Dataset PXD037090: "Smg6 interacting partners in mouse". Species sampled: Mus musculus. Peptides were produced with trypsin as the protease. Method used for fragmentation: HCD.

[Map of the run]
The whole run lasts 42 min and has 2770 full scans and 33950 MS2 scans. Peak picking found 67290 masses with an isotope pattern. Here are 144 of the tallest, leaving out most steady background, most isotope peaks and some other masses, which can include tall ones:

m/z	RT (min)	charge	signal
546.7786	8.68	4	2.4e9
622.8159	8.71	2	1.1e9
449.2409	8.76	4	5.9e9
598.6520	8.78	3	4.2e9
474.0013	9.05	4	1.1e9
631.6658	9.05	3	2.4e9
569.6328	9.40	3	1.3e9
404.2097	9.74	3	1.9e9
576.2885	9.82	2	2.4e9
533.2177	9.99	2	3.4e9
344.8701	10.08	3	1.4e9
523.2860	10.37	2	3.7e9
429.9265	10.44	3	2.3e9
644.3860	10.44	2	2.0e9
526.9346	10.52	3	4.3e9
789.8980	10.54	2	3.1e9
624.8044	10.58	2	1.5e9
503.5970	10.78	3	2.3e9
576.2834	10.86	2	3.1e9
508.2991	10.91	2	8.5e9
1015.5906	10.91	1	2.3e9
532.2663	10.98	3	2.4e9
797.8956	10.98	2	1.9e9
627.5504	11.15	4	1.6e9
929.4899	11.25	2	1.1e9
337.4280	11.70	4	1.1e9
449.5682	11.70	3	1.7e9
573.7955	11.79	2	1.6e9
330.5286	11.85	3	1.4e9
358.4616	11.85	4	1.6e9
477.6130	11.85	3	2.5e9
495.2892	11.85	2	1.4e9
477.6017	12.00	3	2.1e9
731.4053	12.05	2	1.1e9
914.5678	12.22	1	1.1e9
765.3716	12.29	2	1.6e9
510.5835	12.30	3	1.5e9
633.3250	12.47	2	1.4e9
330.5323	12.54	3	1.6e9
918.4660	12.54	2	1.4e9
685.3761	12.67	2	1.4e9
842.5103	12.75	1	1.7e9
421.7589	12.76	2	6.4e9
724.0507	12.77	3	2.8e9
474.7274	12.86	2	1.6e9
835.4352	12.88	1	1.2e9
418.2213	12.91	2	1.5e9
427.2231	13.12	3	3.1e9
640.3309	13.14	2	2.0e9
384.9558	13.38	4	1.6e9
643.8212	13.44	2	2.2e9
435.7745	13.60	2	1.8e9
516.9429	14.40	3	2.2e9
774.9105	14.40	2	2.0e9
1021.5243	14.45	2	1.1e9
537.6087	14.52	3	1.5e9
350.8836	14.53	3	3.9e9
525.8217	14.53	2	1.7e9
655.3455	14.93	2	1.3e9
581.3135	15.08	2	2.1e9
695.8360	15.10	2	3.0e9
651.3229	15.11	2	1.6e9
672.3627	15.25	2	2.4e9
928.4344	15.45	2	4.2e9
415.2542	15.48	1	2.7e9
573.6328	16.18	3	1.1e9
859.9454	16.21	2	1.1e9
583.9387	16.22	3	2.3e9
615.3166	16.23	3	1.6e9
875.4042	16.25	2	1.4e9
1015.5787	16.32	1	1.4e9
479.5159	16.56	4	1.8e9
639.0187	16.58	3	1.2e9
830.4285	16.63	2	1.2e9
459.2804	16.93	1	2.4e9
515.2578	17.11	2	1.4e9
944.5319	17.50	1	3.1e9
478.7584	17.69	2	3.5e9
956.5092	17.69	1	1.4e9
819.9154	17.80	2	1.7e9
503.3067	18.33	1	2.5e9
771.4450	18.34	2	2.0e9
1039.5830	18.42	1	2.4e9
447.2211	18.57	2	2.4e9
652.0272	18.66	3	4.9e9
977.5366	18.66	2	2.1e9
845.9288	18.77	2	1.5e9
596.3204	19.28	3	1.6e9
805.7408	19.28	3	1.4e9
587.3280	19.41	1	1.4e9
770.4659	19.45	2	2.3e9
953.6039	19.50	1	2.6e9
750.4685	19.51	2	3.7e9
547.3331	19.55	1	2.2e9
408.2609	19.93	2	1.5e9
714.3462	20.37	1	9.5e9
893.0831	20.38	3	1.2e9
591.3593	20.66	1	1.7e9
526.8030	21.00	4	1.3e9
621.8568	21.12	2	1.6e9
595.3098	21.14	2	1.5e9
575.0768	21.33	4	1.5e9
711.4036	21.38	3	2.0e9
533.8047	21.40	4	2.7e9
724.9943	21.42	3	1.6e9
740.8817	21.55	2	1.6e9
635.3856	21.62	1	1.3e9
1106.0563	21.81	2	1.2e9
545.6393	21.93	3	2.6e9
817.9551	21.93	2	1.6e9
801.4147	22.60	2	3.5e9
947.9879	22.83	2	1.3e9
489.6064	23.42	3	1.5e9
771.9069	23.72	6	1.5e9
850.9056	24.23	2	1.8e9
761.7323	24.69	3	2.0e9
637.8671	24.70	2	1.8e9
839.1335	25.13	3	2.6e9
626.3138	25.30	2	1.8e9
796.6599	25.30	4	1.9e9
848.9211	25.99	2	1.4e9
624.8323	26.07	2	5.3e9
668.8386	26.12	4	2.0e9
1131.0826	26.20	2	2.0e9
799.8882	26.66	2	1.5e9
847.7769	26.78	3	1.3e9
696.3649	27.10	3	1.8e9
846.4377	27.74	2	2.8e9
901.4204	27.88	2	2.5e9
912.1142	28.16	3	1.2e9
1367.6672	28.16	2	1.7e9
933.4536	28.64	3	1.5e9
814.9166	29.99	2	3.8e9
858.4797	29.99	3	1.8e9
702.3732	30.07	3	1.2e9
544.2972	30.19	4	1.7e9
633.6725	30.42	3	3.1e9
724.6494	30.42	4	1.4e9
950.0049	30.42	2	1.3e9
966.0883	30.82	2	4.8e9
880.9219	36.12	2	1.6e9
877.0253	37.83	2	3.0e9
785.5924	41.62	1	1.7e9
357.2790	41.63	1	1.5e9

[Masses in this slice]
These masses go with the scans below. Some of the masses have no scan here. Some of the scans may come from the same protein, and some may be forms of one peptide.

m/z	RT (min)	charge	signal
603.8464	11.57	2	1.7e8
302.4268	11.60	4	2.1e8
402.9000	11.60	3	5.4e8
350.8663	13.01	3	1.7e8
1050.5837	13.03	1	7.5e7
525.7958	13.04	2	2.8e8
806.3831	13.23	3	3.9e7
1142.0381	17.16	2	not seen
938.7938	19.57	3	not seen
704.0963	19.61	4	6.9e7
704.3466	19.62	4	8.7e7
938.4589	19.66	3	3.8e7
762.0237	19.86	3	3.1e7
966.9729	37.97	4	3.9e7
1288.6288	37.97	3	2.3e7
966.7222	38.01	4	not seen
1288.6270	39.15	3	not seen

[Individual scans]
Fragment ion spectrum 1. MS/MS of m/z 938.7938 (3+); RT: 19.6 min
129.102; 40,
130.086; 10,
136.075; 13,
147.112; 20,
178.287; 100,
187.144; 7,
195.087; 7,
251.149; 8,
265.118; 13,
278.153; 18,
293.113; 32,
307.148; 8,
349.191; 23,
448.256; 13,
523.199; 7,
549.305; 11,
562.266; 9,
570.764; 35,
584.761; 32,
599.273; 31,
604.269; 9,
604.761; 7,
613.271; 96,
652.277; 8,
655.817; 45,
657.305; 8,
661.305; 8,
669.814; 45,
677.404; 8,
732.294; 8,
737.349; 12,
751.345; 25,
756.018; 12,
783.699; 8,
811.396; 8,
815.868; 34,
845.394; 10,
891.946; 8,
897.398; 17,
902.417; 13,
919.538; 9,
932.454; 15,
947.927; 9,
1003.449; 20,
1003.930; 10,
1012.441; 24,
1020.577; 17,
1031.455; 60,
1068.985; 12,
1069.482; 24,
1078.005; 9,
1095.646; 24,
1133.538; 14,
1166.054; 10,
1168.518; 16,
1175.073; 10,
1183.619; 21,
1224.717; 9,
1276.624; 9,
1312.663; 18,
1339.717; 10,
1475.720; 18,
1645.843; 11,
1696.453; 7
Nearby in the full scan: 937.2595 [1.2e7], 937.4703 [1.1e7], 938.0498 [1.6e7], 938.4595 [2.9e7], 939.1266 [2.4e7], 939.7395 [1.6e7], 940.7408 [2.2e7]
Match: MSGNGRELGEHGLYEYTELKTVAMK isolated at M+1
Reliability: high
Source protein: Aldehyde dehydrogenase 1A1 (Aldh1a1, P24549)
Ions assigned:
613.271 b12++
1031.455 b10
669.814 b13++
129.102 y1-H2O
815.868 b15++
584.761 b11++
293.113 YE internal
751.345 b14++
1069.482 b19++ M+1
1012.441 b18++
349.191 y3
1003.449 b18-H2O++
147.112 y1
278.153 y2
1312.663 y11
897.398 b16++
1020.577 y9
1168.518 b11
932.454 parent-H2O+++
136.075 Imm-Y
265.118 YT internal
448.256 y4
902.417 b9
1068.985 b19++
549.305 y5
1645.843 y14
1003.930 b18-NH3++
130.086 y1-NH3
845.394 b8
947.927 b17++
919.538 y8
604.269 b12-H2O++
891.946 y15++
677.404 y6
661.305 b13-NH3++
523.199 EYTE internal
195.087 HG internal
604.761 b12-NH3++

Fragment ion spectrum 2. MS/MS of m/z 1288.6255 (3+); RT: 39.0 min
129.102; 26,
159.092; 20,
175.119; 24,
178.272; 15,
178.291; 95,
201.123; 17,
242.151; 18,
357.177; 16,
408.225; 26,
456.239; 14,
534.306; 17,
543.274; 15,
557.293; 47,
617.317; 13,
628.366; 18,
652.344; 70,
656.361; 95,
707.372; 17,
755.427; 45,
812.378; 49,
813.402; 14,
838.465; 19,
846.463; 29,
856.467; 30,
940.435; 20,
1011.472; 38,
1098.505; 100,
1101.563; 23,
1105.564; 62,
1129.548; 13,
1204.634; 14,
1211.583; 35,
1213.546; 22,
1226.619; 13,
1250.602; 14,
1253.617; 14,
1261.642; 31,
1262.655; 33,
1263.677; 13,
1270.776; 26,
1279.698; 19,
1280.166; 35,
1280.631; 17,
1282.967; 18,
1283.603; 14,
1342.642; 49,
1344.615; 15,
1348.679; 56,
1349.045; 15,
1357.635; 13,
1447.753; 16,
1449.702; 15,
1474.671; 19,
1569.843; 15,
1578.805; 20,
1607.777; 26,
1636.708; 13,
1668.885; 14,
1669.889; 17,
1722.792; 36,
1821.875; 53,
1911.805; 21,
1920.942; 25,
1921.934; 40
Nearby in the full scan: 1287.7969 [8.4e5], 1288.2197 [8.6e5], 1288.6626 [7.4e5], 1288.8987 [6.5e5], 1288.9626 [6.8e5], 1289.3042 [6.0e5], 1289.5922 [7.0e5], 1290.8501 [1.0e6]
Match: DLDKAITVSSALQAGVVWVNC[Carbamidomethyl]YMMLSAQC[Carbamidomethyl]PFGGFK
Reliability: fairly high
Source protein: Aldehyde dehydrogenase 1A1 (Aldh1a1, P24549)
Ions assigned:
1098.505 y10
656.361 b6
652.344 y6
1105.564 b21-H2O++
1342.642 y12
812.378 y7
1011.472 y9
1211.583 y11
1261.642 b23++
856.467 b8
129.102 y1-H2O
408.225 y4
1101.563 b11
940.435 y8
159.092 Imm-W
838.465 b8-H2O
628.366 a6
1282.967 parent-NH3+++
242.151 LQ internal
201.123 a2
707.372 b14++
1669.889 b17 M+1
543.274 b5
1569.843 b16
1668.885 b17
1636.708 y14

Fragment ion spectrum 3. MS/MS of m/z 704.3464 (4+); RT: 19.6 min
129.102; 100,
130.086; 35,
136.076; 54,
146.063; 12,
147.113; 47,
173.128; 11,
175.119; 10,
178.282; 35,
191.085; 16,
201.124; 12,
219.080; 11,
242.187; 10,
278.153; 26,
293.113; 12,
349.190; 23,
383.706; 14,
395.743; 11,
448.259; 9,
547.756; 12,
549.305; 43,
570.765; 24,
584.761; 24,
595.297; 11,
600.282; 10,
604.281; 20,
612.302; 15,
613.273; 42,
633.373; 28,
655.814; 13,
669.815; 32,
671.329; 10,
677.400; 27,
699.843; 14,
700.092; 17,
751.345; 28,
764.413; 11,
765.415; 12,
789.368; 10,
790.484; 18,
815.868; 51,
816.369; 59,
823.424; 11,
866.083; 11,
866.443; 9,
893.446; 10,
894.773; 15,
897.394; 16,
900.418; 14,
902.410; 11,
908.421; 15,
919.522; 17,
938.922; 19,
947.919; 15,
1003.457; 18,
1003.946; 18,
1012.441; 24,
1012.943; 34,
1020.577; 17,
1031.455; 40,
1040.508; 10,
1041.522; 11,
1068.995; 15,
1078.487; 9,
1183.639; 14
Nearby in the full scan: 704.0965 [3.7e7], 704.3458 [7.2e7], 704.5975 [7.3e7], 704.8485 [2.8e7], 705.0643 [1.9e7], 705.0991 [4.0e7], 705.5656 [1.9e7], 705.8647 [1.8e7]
Match: MSGNGRELGEHGLYEYTELKTVAMK isolated at M+1
Reliability: high
Source protein: Aldehyde dehydrogenase 1A1 (Aldh1a1, P24549)
Ions assigned:
129.102 y1-H2O
816.369 b15++ M+1
136.076 Imm-Y
815.868 b15++
147.113 y1
549.305 y5
613.273 b12++
1031.455 b10
130.086 y1-NH3
1012.943 b18++ M+1
669.815 b13++
751.345 b14++
677.400 y6
278.153 y2
584.761 b11++
1012.441 b18++
349.190 y3
938.922 b17-H2O++
790.484 y7
1003.457 a10
700.092 parent-NH3++++ M+1
919.522 y8
1020.577 y9
191.085 a2
897.394 b16++
894.773 y24+++
1068.995 b19++
947.919 b17++
1183.639 y10
699.843 parent-NH3++++
293.113 YE internal
201.124 TV internal
823.424 y14++
902.410 b9
1041.522 y18++
395.743 y7++
173.128 TV-CO internal
219.080 b2
242.187 LK internal
671.329 y24++++
789.368 b21+++
448.259 y4

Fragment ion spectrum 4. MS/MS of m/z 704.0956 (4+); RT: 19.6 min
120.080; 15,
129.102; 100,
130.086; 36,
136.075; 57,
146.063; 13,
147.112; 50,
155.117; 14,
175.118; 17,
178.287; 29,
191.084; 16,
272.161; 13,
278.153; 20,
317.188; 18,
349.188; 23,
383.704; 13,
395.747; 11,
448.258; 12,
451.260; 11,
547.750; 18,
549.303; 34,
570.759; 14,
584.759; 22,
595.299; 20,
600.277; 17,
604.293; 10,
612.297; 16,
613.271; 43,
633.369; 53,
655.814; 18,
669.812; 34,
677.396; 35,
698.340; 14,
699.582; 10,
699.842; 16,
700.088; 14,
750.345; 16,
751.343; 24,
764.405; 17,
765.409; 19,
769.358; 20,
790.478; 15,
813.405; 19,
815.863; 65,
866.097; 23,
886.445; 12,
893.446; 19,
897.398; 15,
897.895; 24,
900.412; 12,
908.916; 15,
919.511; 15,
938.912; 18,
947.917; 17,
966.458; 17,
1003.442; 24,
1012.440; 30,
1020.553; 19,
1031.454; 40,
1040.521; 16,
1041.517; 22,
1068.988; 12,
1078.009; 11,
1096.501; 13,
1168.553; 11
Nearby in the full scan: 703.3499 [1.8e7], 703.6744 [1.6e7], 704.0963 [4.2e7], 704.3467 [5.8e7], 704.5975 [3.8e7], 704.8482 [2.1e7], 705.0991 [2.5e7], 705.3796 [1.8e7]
Match: MSGNGRELGEHGLYEYTELKTVAMK
Reliability: high
Source protein: Aldehyde dehydrogenase 1A1 (Aldh1a1, P24549)
Ions assigned:
129.102 y1-H2O
815.863 b15++
136.075 Imm-Y
147.112 y1
613.271 b12++
1031.454 b10
130.086 y1-NH3
677.396 y6
549.303 y5
669.812 b13++
1012.440 b18++
897.895 b16++ M+1
751.343 b14++
1003.442 b18-H2O++
349.188 y3
1041.517 y18++
584.759 b11++
278.153 y2
938.912 b17-H2O++
947.917 b17++
191.084 a2
699.842 parent-NH3++++
790.478 y7
897.398 b16++
700.088 parent-NH3++++ M+1
272.161 TVA internal
1068.988 b19++
448.258 y4
395.747 y7++
451.260 y8-H2O++
699.582 parent-H2O++++

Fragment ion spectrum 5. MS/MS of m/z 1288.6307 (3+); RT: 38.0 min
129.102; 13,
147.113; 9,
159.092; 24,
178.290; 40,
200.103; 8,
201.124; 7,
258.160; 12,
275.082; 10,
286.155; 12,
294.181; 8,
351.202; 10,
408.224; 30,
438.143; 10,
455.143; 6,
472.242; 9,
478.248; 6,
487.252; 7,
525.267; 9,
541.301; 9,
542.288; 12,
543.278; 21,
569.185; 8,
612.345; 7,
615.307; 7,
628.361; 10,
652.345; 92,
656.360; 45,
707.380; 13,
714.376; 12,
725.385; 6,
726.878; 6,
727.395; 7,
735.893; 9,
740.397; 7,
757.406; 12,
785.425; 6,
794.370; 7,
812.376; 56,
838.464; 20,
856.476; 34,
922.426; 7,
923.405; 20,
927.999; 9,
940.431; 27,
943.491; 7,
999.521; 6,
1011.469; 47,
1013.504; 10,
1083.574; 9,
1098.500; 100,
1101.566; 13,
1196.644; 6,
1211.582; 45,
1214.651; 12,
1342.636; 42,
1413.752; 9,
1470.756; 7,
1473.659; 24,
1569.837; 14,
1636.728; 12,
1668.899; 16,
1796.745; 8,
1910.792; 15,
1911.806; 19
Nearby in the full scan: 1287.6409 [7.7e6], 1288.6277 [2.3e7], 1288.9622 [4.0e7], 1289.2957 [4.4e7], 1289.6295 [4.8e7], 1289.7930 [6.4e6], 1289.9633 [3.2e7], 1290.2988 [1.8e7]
Same precursor as scan 2. Recurring here: scan 2's y6, y7, y8, y9, y10, y11, y12 and y14.
Match: DLDKAITVSSALQAGVVWVNC[Carbamidomethyl]YMMLSAQC[Carbamidomethyl]PFGGFK
Reliability: high
Source protein: Aldehyde dehydrogenase 1A1 (Aldh1a1, P24549)
Ions assigned:
1098.500 y10
652.345 y6
812.376 y7
1011.469 y9
1211.582 y11
656.360 b6
1342.636 y12
856.476 b8
408.224 y4
940.431 y8
1473.659 y13
159.092 Imm-W
543.278 b5
923.405 y8-NH3
838.464 b8-H2O
1911.806 y16 M+1
1668.899 b17
1910.792 y16
1569.837 b16
129.102 y1-H2O
707.380 b14++
1101.566 b11
286.155 VW internal
542.288 b11-H2O++
258.160 VW-CO internal
1214.651 b12
1636.728 y14
757.406 b7
351.202 y3
438.143 NC[Carbamidomethyl]Y internal
275.082 NC[Carbamidomethyl] internal
1013.504 b10-NH3
628.361 a6
147.113 y1
1413.752 b14
735.893 b15++
1083.574 b11-H2O
525.267 b5-H2O
927.999 b18++
472.242 b4
569.185 NC[Carbamidomethyl]YM internal
294.181 y2
1796.745 y15
200.103 QA internal
201.124 a2
1470.756 b15
455.143 C[Carbamidomethyl]YM internal
726.878 b15-H2O++
1196.644 b12-H2O
785.425 b16++

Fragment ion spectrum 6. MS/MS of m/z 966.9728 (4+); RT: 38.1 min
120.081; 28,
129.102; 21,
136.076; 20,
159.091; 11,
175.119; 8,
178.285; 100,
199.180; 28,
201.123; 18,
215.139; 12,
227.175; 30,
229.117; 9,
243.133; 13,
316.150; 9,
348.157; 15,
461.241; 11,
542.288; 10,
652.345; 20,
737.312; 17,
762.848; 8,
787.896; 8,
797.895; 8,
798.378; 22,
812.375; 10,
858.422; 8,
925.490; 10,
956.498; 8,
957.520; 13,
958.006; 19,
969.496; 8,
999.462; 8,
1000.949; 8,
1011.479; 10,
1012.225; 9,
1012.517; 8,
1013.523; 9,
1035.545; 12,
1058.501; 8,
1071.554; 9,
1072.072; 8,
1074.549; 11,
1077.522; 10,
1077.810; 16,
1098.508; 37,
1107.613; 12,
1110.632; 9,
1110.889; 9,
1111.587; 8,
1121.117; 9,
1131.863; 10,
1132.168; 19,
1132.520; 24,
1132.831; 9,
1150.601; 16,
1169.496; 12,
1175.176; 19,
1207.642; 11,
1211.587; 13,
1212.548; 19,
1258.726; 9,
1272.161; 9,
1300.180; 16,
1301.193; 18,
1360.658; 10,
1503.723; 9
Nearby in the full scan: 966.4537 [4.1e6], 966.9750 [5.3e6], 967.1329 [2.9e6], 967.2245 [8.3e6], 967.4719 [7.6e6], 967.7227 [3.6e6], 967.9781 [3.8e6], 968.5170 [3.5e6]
Match: DLDKAITVSSALQAGVVWVNC[Carbamidomethyl]YMMLSAQC[Carbamidomethyl]PFGGFK isolated at M+1
Reliability: low
Source protein: Aldehyde dehydrogenase 1A1 (Aldh1a1, P24549), if the peptide is right
Ions assigned:
1098.508 y10
120.081 Imm-F
129.102 y1-H2O
652.345 y6
136.076 Imm-Y
201.123 a2
1211.587 y11
159.091 Imm-W
812.375 y7
925.490 b9-H2O
1011.479 y9
542.288 b11-H2O++
316.150 a3
229.117 b2
1013.523 b10-NH3
1012.517 b10-H2O

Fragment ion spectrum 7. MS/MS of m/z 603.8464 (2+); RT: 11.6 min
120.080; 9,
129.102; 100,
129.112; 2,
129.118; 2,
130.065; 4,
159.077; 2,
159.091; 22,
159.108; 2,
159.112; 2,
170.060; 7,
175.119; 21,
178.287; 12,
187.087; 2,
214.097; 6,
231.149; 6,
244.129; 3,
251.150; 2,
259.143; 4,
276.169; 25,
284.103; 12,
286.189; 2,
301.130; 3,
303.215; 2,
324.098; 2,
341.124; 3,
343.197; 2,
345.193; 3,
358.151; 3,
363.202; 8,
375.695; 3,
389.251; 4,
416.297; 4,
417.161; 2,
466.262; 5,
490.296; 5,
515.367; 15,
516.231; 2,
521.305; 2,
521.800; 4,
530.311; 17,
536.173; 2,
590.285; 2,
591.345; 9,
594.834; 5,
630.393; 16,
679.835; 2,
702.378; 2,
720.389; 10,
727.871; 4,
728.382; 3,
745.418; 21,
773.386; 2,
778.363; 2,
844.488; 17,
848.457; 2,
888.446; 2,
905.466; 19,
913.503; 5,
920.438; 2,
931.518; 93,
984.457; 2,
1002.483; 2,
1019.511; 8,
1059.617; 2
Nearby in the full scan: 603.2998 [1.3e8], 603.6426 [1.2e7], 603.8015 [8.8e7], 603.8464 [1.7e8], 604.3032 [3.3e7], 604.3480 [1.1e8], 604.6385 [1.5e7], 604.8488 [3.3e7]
Match: FKSVDDVIKR
Reliability: high
Source protein: Aldehyde dehydrogenase 1A1 (Aldh1a1, P24549)
Ions assigned:
931.518 y8
276.169 b2
745.418 y6
175.119 y1
530.311 y9++
844.488 y7
630.393 y5
515.367 y4
120.080 Imm-F
363.202 b3
466.262 y8++
913.503 y8-H2O
594.834 parent-H2O++
521.800 y9-NH3++
259.143 b2-NH3
416.297 y3
345.193 b3-H2O
521.305 y9-H2O++
286.189 y2-NH3
303.215 y2
129.112 Imm-R
773.386 b7-H2O
1059.617 y9
417.161 SVDD internal
Further peaks fit a co-eluting peptide: WNGQETTLTR [z=2] - b2 301.130, b3 358.151, y3 389.251, y4 490.296, y5 591.345, y6 720.389, y8 905.466, y9 1019.511

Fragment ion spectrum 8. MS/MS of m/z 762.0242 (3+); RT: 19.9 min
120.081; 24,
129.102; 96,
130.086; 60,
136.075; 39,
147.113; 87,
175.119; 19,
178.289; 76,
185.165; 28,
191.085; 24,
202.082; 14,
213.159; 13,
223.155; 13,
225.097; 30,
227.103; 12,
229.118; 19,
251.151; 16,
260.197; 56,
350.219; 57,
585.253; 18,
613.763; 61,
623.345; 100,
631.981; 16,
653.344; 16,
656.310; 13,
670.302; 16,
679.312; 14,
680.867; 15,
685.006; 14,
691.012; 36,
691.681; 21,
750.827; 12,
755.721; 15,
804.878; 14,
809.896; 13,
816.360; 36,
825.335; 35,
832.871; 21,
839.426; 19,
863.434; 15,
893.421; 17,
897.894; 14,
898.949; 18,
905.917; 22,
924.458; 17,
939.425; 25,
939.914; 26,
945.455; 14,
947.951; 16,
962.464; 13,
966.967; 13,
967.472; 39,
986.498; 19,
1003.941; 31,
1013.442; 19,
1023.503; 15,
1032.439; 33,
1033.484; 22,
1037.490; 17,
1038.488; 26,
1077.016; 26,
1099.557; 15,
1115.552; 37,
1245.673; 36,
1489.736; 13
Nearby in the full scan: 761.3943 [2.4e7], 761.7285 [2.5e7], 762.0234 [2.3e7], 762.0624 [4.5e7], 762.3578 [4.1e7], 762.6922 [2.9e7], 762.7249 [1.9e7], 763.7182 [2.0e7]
Match: MSGN[Deamidated]GRELGEHGLYEYTELK
Reliability: fairly high
Source protein: Aldehyde dehydrogenase 1A1 (Aldh1a1, P24549) (or a close relative)
Ions assigned:
129.102 y1-H2O
147.113 y1
613.763 b12++
130.086 y1-NH3
260.197 y2
136.075 Imm-Y
1115.552 y9
816.360 b15++
1032.439 b10
1003.941 b18-H2O++
1077.016 y19++
191.085 a2
1033.484 y18++
585.253 b11++
653.344 y5
670.302 b13++
945.455 y7
897.894 b16++

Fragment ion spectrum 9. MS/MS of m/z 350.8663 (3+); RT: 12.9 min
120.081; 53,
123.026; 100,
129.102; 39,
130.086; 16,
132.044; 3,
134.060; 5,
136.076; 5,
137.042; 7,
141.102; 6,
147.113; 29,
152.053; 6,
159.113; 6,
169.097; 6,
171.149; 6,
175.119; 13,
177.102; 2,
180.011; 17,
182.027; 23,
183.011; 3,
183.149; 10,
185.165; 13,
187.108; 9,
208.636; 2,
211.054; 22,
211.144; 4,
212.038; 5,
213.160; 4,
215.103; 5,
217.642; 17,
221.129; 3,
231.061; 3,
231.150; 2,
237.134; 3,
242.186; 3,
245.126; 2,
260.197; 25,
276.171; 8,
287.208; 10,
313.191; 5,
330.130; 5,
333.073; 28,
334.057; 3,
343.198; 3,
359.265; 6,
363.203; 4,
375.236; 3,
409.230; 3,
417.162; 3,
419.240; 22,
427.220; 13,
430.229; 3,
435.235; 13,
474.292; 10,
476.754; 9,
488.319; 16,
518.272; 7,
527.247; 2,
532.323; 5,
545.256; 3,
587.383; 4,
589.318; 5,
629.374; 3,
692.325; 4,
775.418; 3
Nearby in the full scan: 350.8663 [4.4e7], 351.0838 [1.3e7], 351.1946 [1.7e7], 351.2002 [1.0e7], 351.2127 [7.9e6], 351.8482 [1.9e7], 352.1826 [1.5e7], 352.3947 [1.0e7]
Against scan 7, the neutral mass is about 156.10 Da lighter. Recurring here: scan 7's b2 and b3. Shifted by that mass: that scan's y2 to 147.113 (y1 here), y3 to 260.197 (y2 here), y4 to 359.265 (y3 here), y5 to 474.292 (y4 here), y6 to 589.318 (y5 here).
Match: FKSVDDVIK
Reliability: high
Source protein: Aldehyde dehydrogenase 1A1 (Aldh1a1, P24549)
Ions assigned:
120.081 Imm-F
129.102 y1-H2O
147.113 y1
260.197 y2
130.086 y1-NH3
474.292 y4
276.171 b2
359.265 y3
589.318 y5
330.130 VDD internal
692.325 b6
363.203 b3
775.418 y7
430.229 KSVD internal
242.186 y2-H2O
417.162 SVDD internal

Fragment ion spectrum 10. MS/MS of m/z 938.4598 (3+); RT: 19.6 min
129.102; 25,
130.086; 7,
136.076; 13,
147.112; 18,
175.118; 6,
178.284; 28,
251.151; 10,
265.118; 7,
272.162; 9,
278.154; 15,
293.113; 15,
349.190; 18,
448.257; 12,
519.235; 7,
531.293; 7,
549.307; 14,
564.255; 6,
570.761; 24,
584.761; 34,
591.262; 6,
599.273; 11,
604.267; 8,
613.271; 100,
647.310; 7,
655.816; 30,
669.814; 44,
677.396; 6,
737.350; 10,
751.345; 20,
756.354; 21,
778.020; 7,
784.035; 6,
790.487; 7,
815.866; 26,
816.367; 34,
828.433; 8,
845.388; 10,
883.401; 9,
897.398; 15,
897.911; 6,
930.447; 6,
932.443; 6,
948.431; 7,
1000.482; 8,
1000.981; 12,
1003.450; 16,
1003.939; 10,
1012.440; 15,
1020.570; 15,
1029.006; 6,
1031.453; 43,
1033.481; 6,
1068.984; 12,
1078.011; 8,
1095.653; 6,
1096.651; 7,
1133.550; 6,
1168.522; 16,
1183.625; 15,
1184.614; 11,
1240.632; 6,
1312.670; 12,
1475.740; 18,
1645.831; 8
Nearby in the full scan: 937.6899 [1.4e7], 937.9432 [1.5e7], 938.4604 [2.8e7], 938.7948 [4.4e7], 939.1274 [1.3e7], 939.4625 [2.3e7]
Same neutral mass as scan 4, in a different charge state and at about the same time. The peaks in common include that scan's b19++, y1, y2, y3, y4, y5, y6 and y7.
Match: MSGNGRELGEHGLYEYTELKTVAMK
Reliability: high
Source protein: Aldehyde dehydrogenase 1A1 (Aldh1a1, P24549)
Ions assigned:
613.271 b12++
669.814 b13++
1031.453 b10
816.367 b15++ M+1
584.761 b11++
815.866 b15++
129.102 y1-H2O
751.345 b14++
1475.740 y12
147.112 y1
349.190 y3
1003.450 b18-H2O++
1168.522 b11
1012.440 b18++
278.154 y2
897.398 b16++
293.113 YE internal
1020.570 y9
1183.625 y10
549.307 y5
136.076 Imm-Y
1068.984 b19++
448.257 y4
1312.670 y11
845.388 b8
1003.939 b18-NH3++
272.162 TVA internal
604.267 b12-H2O++
1645.831 y14
790.487 y7
265.118 YT internal
531.293 y5-H2O
130.086 y1-NH3
932.443 parent-H2O+++
677.396 y6

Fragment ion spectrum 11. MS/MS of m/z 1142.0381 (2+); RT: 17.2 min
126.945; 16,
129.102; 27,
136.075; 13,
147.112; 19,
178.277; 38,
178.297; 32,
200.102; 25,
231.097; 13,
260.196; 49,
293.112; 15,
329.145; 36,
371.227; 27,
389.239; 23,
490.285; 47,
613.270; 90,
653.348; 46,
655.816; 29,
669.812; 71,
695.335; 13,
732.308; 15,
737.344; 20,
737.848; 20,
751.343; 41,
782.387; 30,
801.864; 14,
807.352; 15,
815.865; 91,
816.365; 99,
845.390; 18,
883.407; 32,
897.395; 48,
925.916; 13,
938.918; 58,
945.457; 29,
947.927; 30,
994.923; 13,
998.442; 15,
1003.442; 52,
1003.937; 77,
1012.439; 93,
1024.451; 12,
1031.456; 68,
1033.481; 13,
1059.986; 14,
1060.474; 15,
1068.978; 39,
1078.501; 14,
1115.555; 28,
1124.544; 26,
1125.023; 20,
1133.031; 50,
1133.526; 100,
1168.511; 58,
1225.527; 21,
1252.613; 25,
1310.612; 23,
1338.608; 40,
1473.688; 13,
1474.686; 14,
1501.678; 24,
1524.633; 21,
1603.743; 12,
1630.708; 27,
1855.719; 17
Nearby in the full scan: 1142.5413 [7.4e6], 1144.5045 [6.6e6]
Against scan 8, this peptide measures about 0.99 Da lighter. The peaks in common include that scan's y1, y2, y5, y7 and y9. Moved by the same mass, divided by the ion's charge: that scan's b10 to 1031.456, b12++ to 613.270, b13++ to 669.812, b15++ to 815.865, b16++ to 897.395.
Match: MSGNGRELGEHGLYEYTELK
Reliability: high
Source protein: Aldehyde dehydrogenase 1A1 (Aldh1a1, P24549) (or a close relative)
Ions assigned:
1133.526 parent-NH3++
816.365 b15++ M+1
1012.439 b18++
815.865 b15++
613.270 b12++
1003.937 b18-NH3++
669.812 b13++
1031.456 b10
1168.511 b11
938.918 b17-H2O++
1003.442 b18-H2O++
1133.031 parent-H2O++
260.196 y2
897.395 b16++
490.285 y4
653.348 y5
751.343 b14++
1338.608 b13
1068.978 b19++
947.927 b17++
782.387 y6
945.457 y7
1115.555 y9
1630.708 b15
129.102 y1-H2O
371.227 y3-H2O
1252.613 y10
1501.678 b14
389.239 y3
1225.527 b12
147.112 y1
845.390 b8
807.352 b15-NH3++
1060.474 b19-NH3++
293.112 YE internal
732.308 b7
1059.986 b19-H2O++
1474.686 a14 M+1
136.075 Imm-Y
1473.688 a14
231.097 TE internal
Further peaks fit a co-eluting peptide: AQEVSDEGADQEEEAYLRED [z=2] - b2 200.102, b3 329.145, y5 695.335, y8 1024.451, y13 1524.633

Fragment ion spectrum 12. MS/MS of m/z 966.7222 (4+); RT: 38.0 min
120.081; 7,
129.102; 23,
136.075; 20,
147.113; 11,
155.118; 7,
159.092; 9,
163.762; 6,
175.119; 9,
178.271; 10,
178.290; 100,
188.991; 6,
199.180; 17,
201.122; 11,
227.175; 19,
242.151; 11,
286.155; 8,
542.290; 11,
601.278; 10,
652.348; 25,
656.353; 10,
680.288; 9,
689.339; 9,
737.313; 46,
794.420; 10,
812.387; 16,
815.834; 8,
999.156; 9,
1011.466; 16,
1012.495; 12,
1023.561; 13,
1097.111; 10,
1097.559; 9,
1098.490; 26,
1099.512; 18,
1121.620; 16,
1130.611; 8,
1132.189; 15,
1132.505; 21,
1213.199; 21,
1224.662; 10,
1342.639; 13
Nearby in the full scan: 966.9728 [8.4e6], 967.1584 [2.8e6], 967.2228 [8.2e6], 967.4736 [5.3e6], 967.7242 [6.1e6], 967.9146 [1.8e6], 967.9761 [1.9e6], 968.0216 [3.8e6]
Same neutral mass as scan 2, in a different charge state. Shared peaks include scan 2's b6, y6, y7, y9, y10 and y12.
Match: DLDKAITVSSALQAGVVWVNC[Carbamidomethyl]YMMLSAQC[Carbamidomethyl]PFGGFK
Reliability: low
Source protein: Aldehyde dehydrogenase 1A1 (Aldh1a1, P24549), if the peptide is right
Ions assigned:
1098.490 y10
652.348 y6
129.102 y1-H2O
136.075 Imm-Y
1011.466 y9
812.387 y7
1342.639 y12
542.290 b11-H2O++
147.113 y1
201.122 a2
656.353 b6
159.092 Imm-W
120.081 Imm-F

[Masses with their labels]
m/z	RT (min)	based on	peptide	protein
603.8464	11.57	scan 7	FKSVDDVIKR	Aldh1a1
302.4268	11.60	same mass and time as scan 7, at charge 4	FKSVDDVIKR	Aldh1a1
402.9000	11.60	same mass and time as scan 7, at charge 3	FKSVDDVIKR	Aldh1a1
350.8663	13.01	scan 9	FKSVDDVIK	Aldh1a1
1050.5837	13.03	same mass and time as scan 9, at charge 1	FKSVDDVIK	Aldh1a1
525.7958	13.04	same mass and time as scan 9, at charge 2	FKSVDDVIK	Aldh1a1
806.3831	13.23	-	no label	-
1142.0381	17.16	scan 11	MSGNGRELGEHGLYEYTELK	Aldh1a1 (or a close relative)
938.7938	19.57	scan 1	MSGNGRELGEHGLYEYTELKTVAMK isolated at M+1	Aldh1a1
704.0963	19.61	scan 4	MSGNGRELGEHGLYEYTELKTVAMK	Aldh1a1
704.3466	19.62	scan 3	MSGNGRELGEHGLYEYTELKTVAMK isolated at M+1	Aldh1a1
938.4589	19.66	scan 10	MSGNGRELGEHGLYEYTELKTVAMK	Aldh1a1
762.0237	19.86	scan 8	MSGN[Deamidated]GRELGEHGLYEYTELK	Aldh1a1 (or a close relative)
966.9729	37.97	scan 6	DLDKAITVSSALQAGVVWVNC[Carbamidomethyl]YMMLSAQC[Carbamidomethyl]PFGGFK isolated at M+1 (uncertain)	Aldh1a1, if the peptide is right
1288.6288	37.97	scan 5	DLDKAITVSSALQAGVVWVNC[Carbamidomethyl]YMMLSAQC[Carbamidomethyl]PFGGFK	Aldh1a1
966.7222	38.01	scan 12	DLDKAITVSSALQAGVVWVNC[Carbamidomethyl]YMMLSAQC[Carbamidomethyl]PFGGFK (uncertain)	Aldh1a1, if the peptide is right
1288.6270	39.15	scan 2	DLDKAITVSSALQAGVVWVNC[Carbamidomethyl]YMMLSAQC[Carbamidomethyl]PFGGFK	Aldh1a1

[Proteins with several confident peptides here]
- Scans 1, 2, 3, 4, 5, 7, 8, 9, 10 and 11: 5 peptides of Aldehyde dehydrogenase 1A1 (Aldh1a1, P24549). These scans cover residues 411-420 and 436-495 of its 501 residues. 1 of the peptides could also come from a close relative. Scans 6 and 12 may belong here too.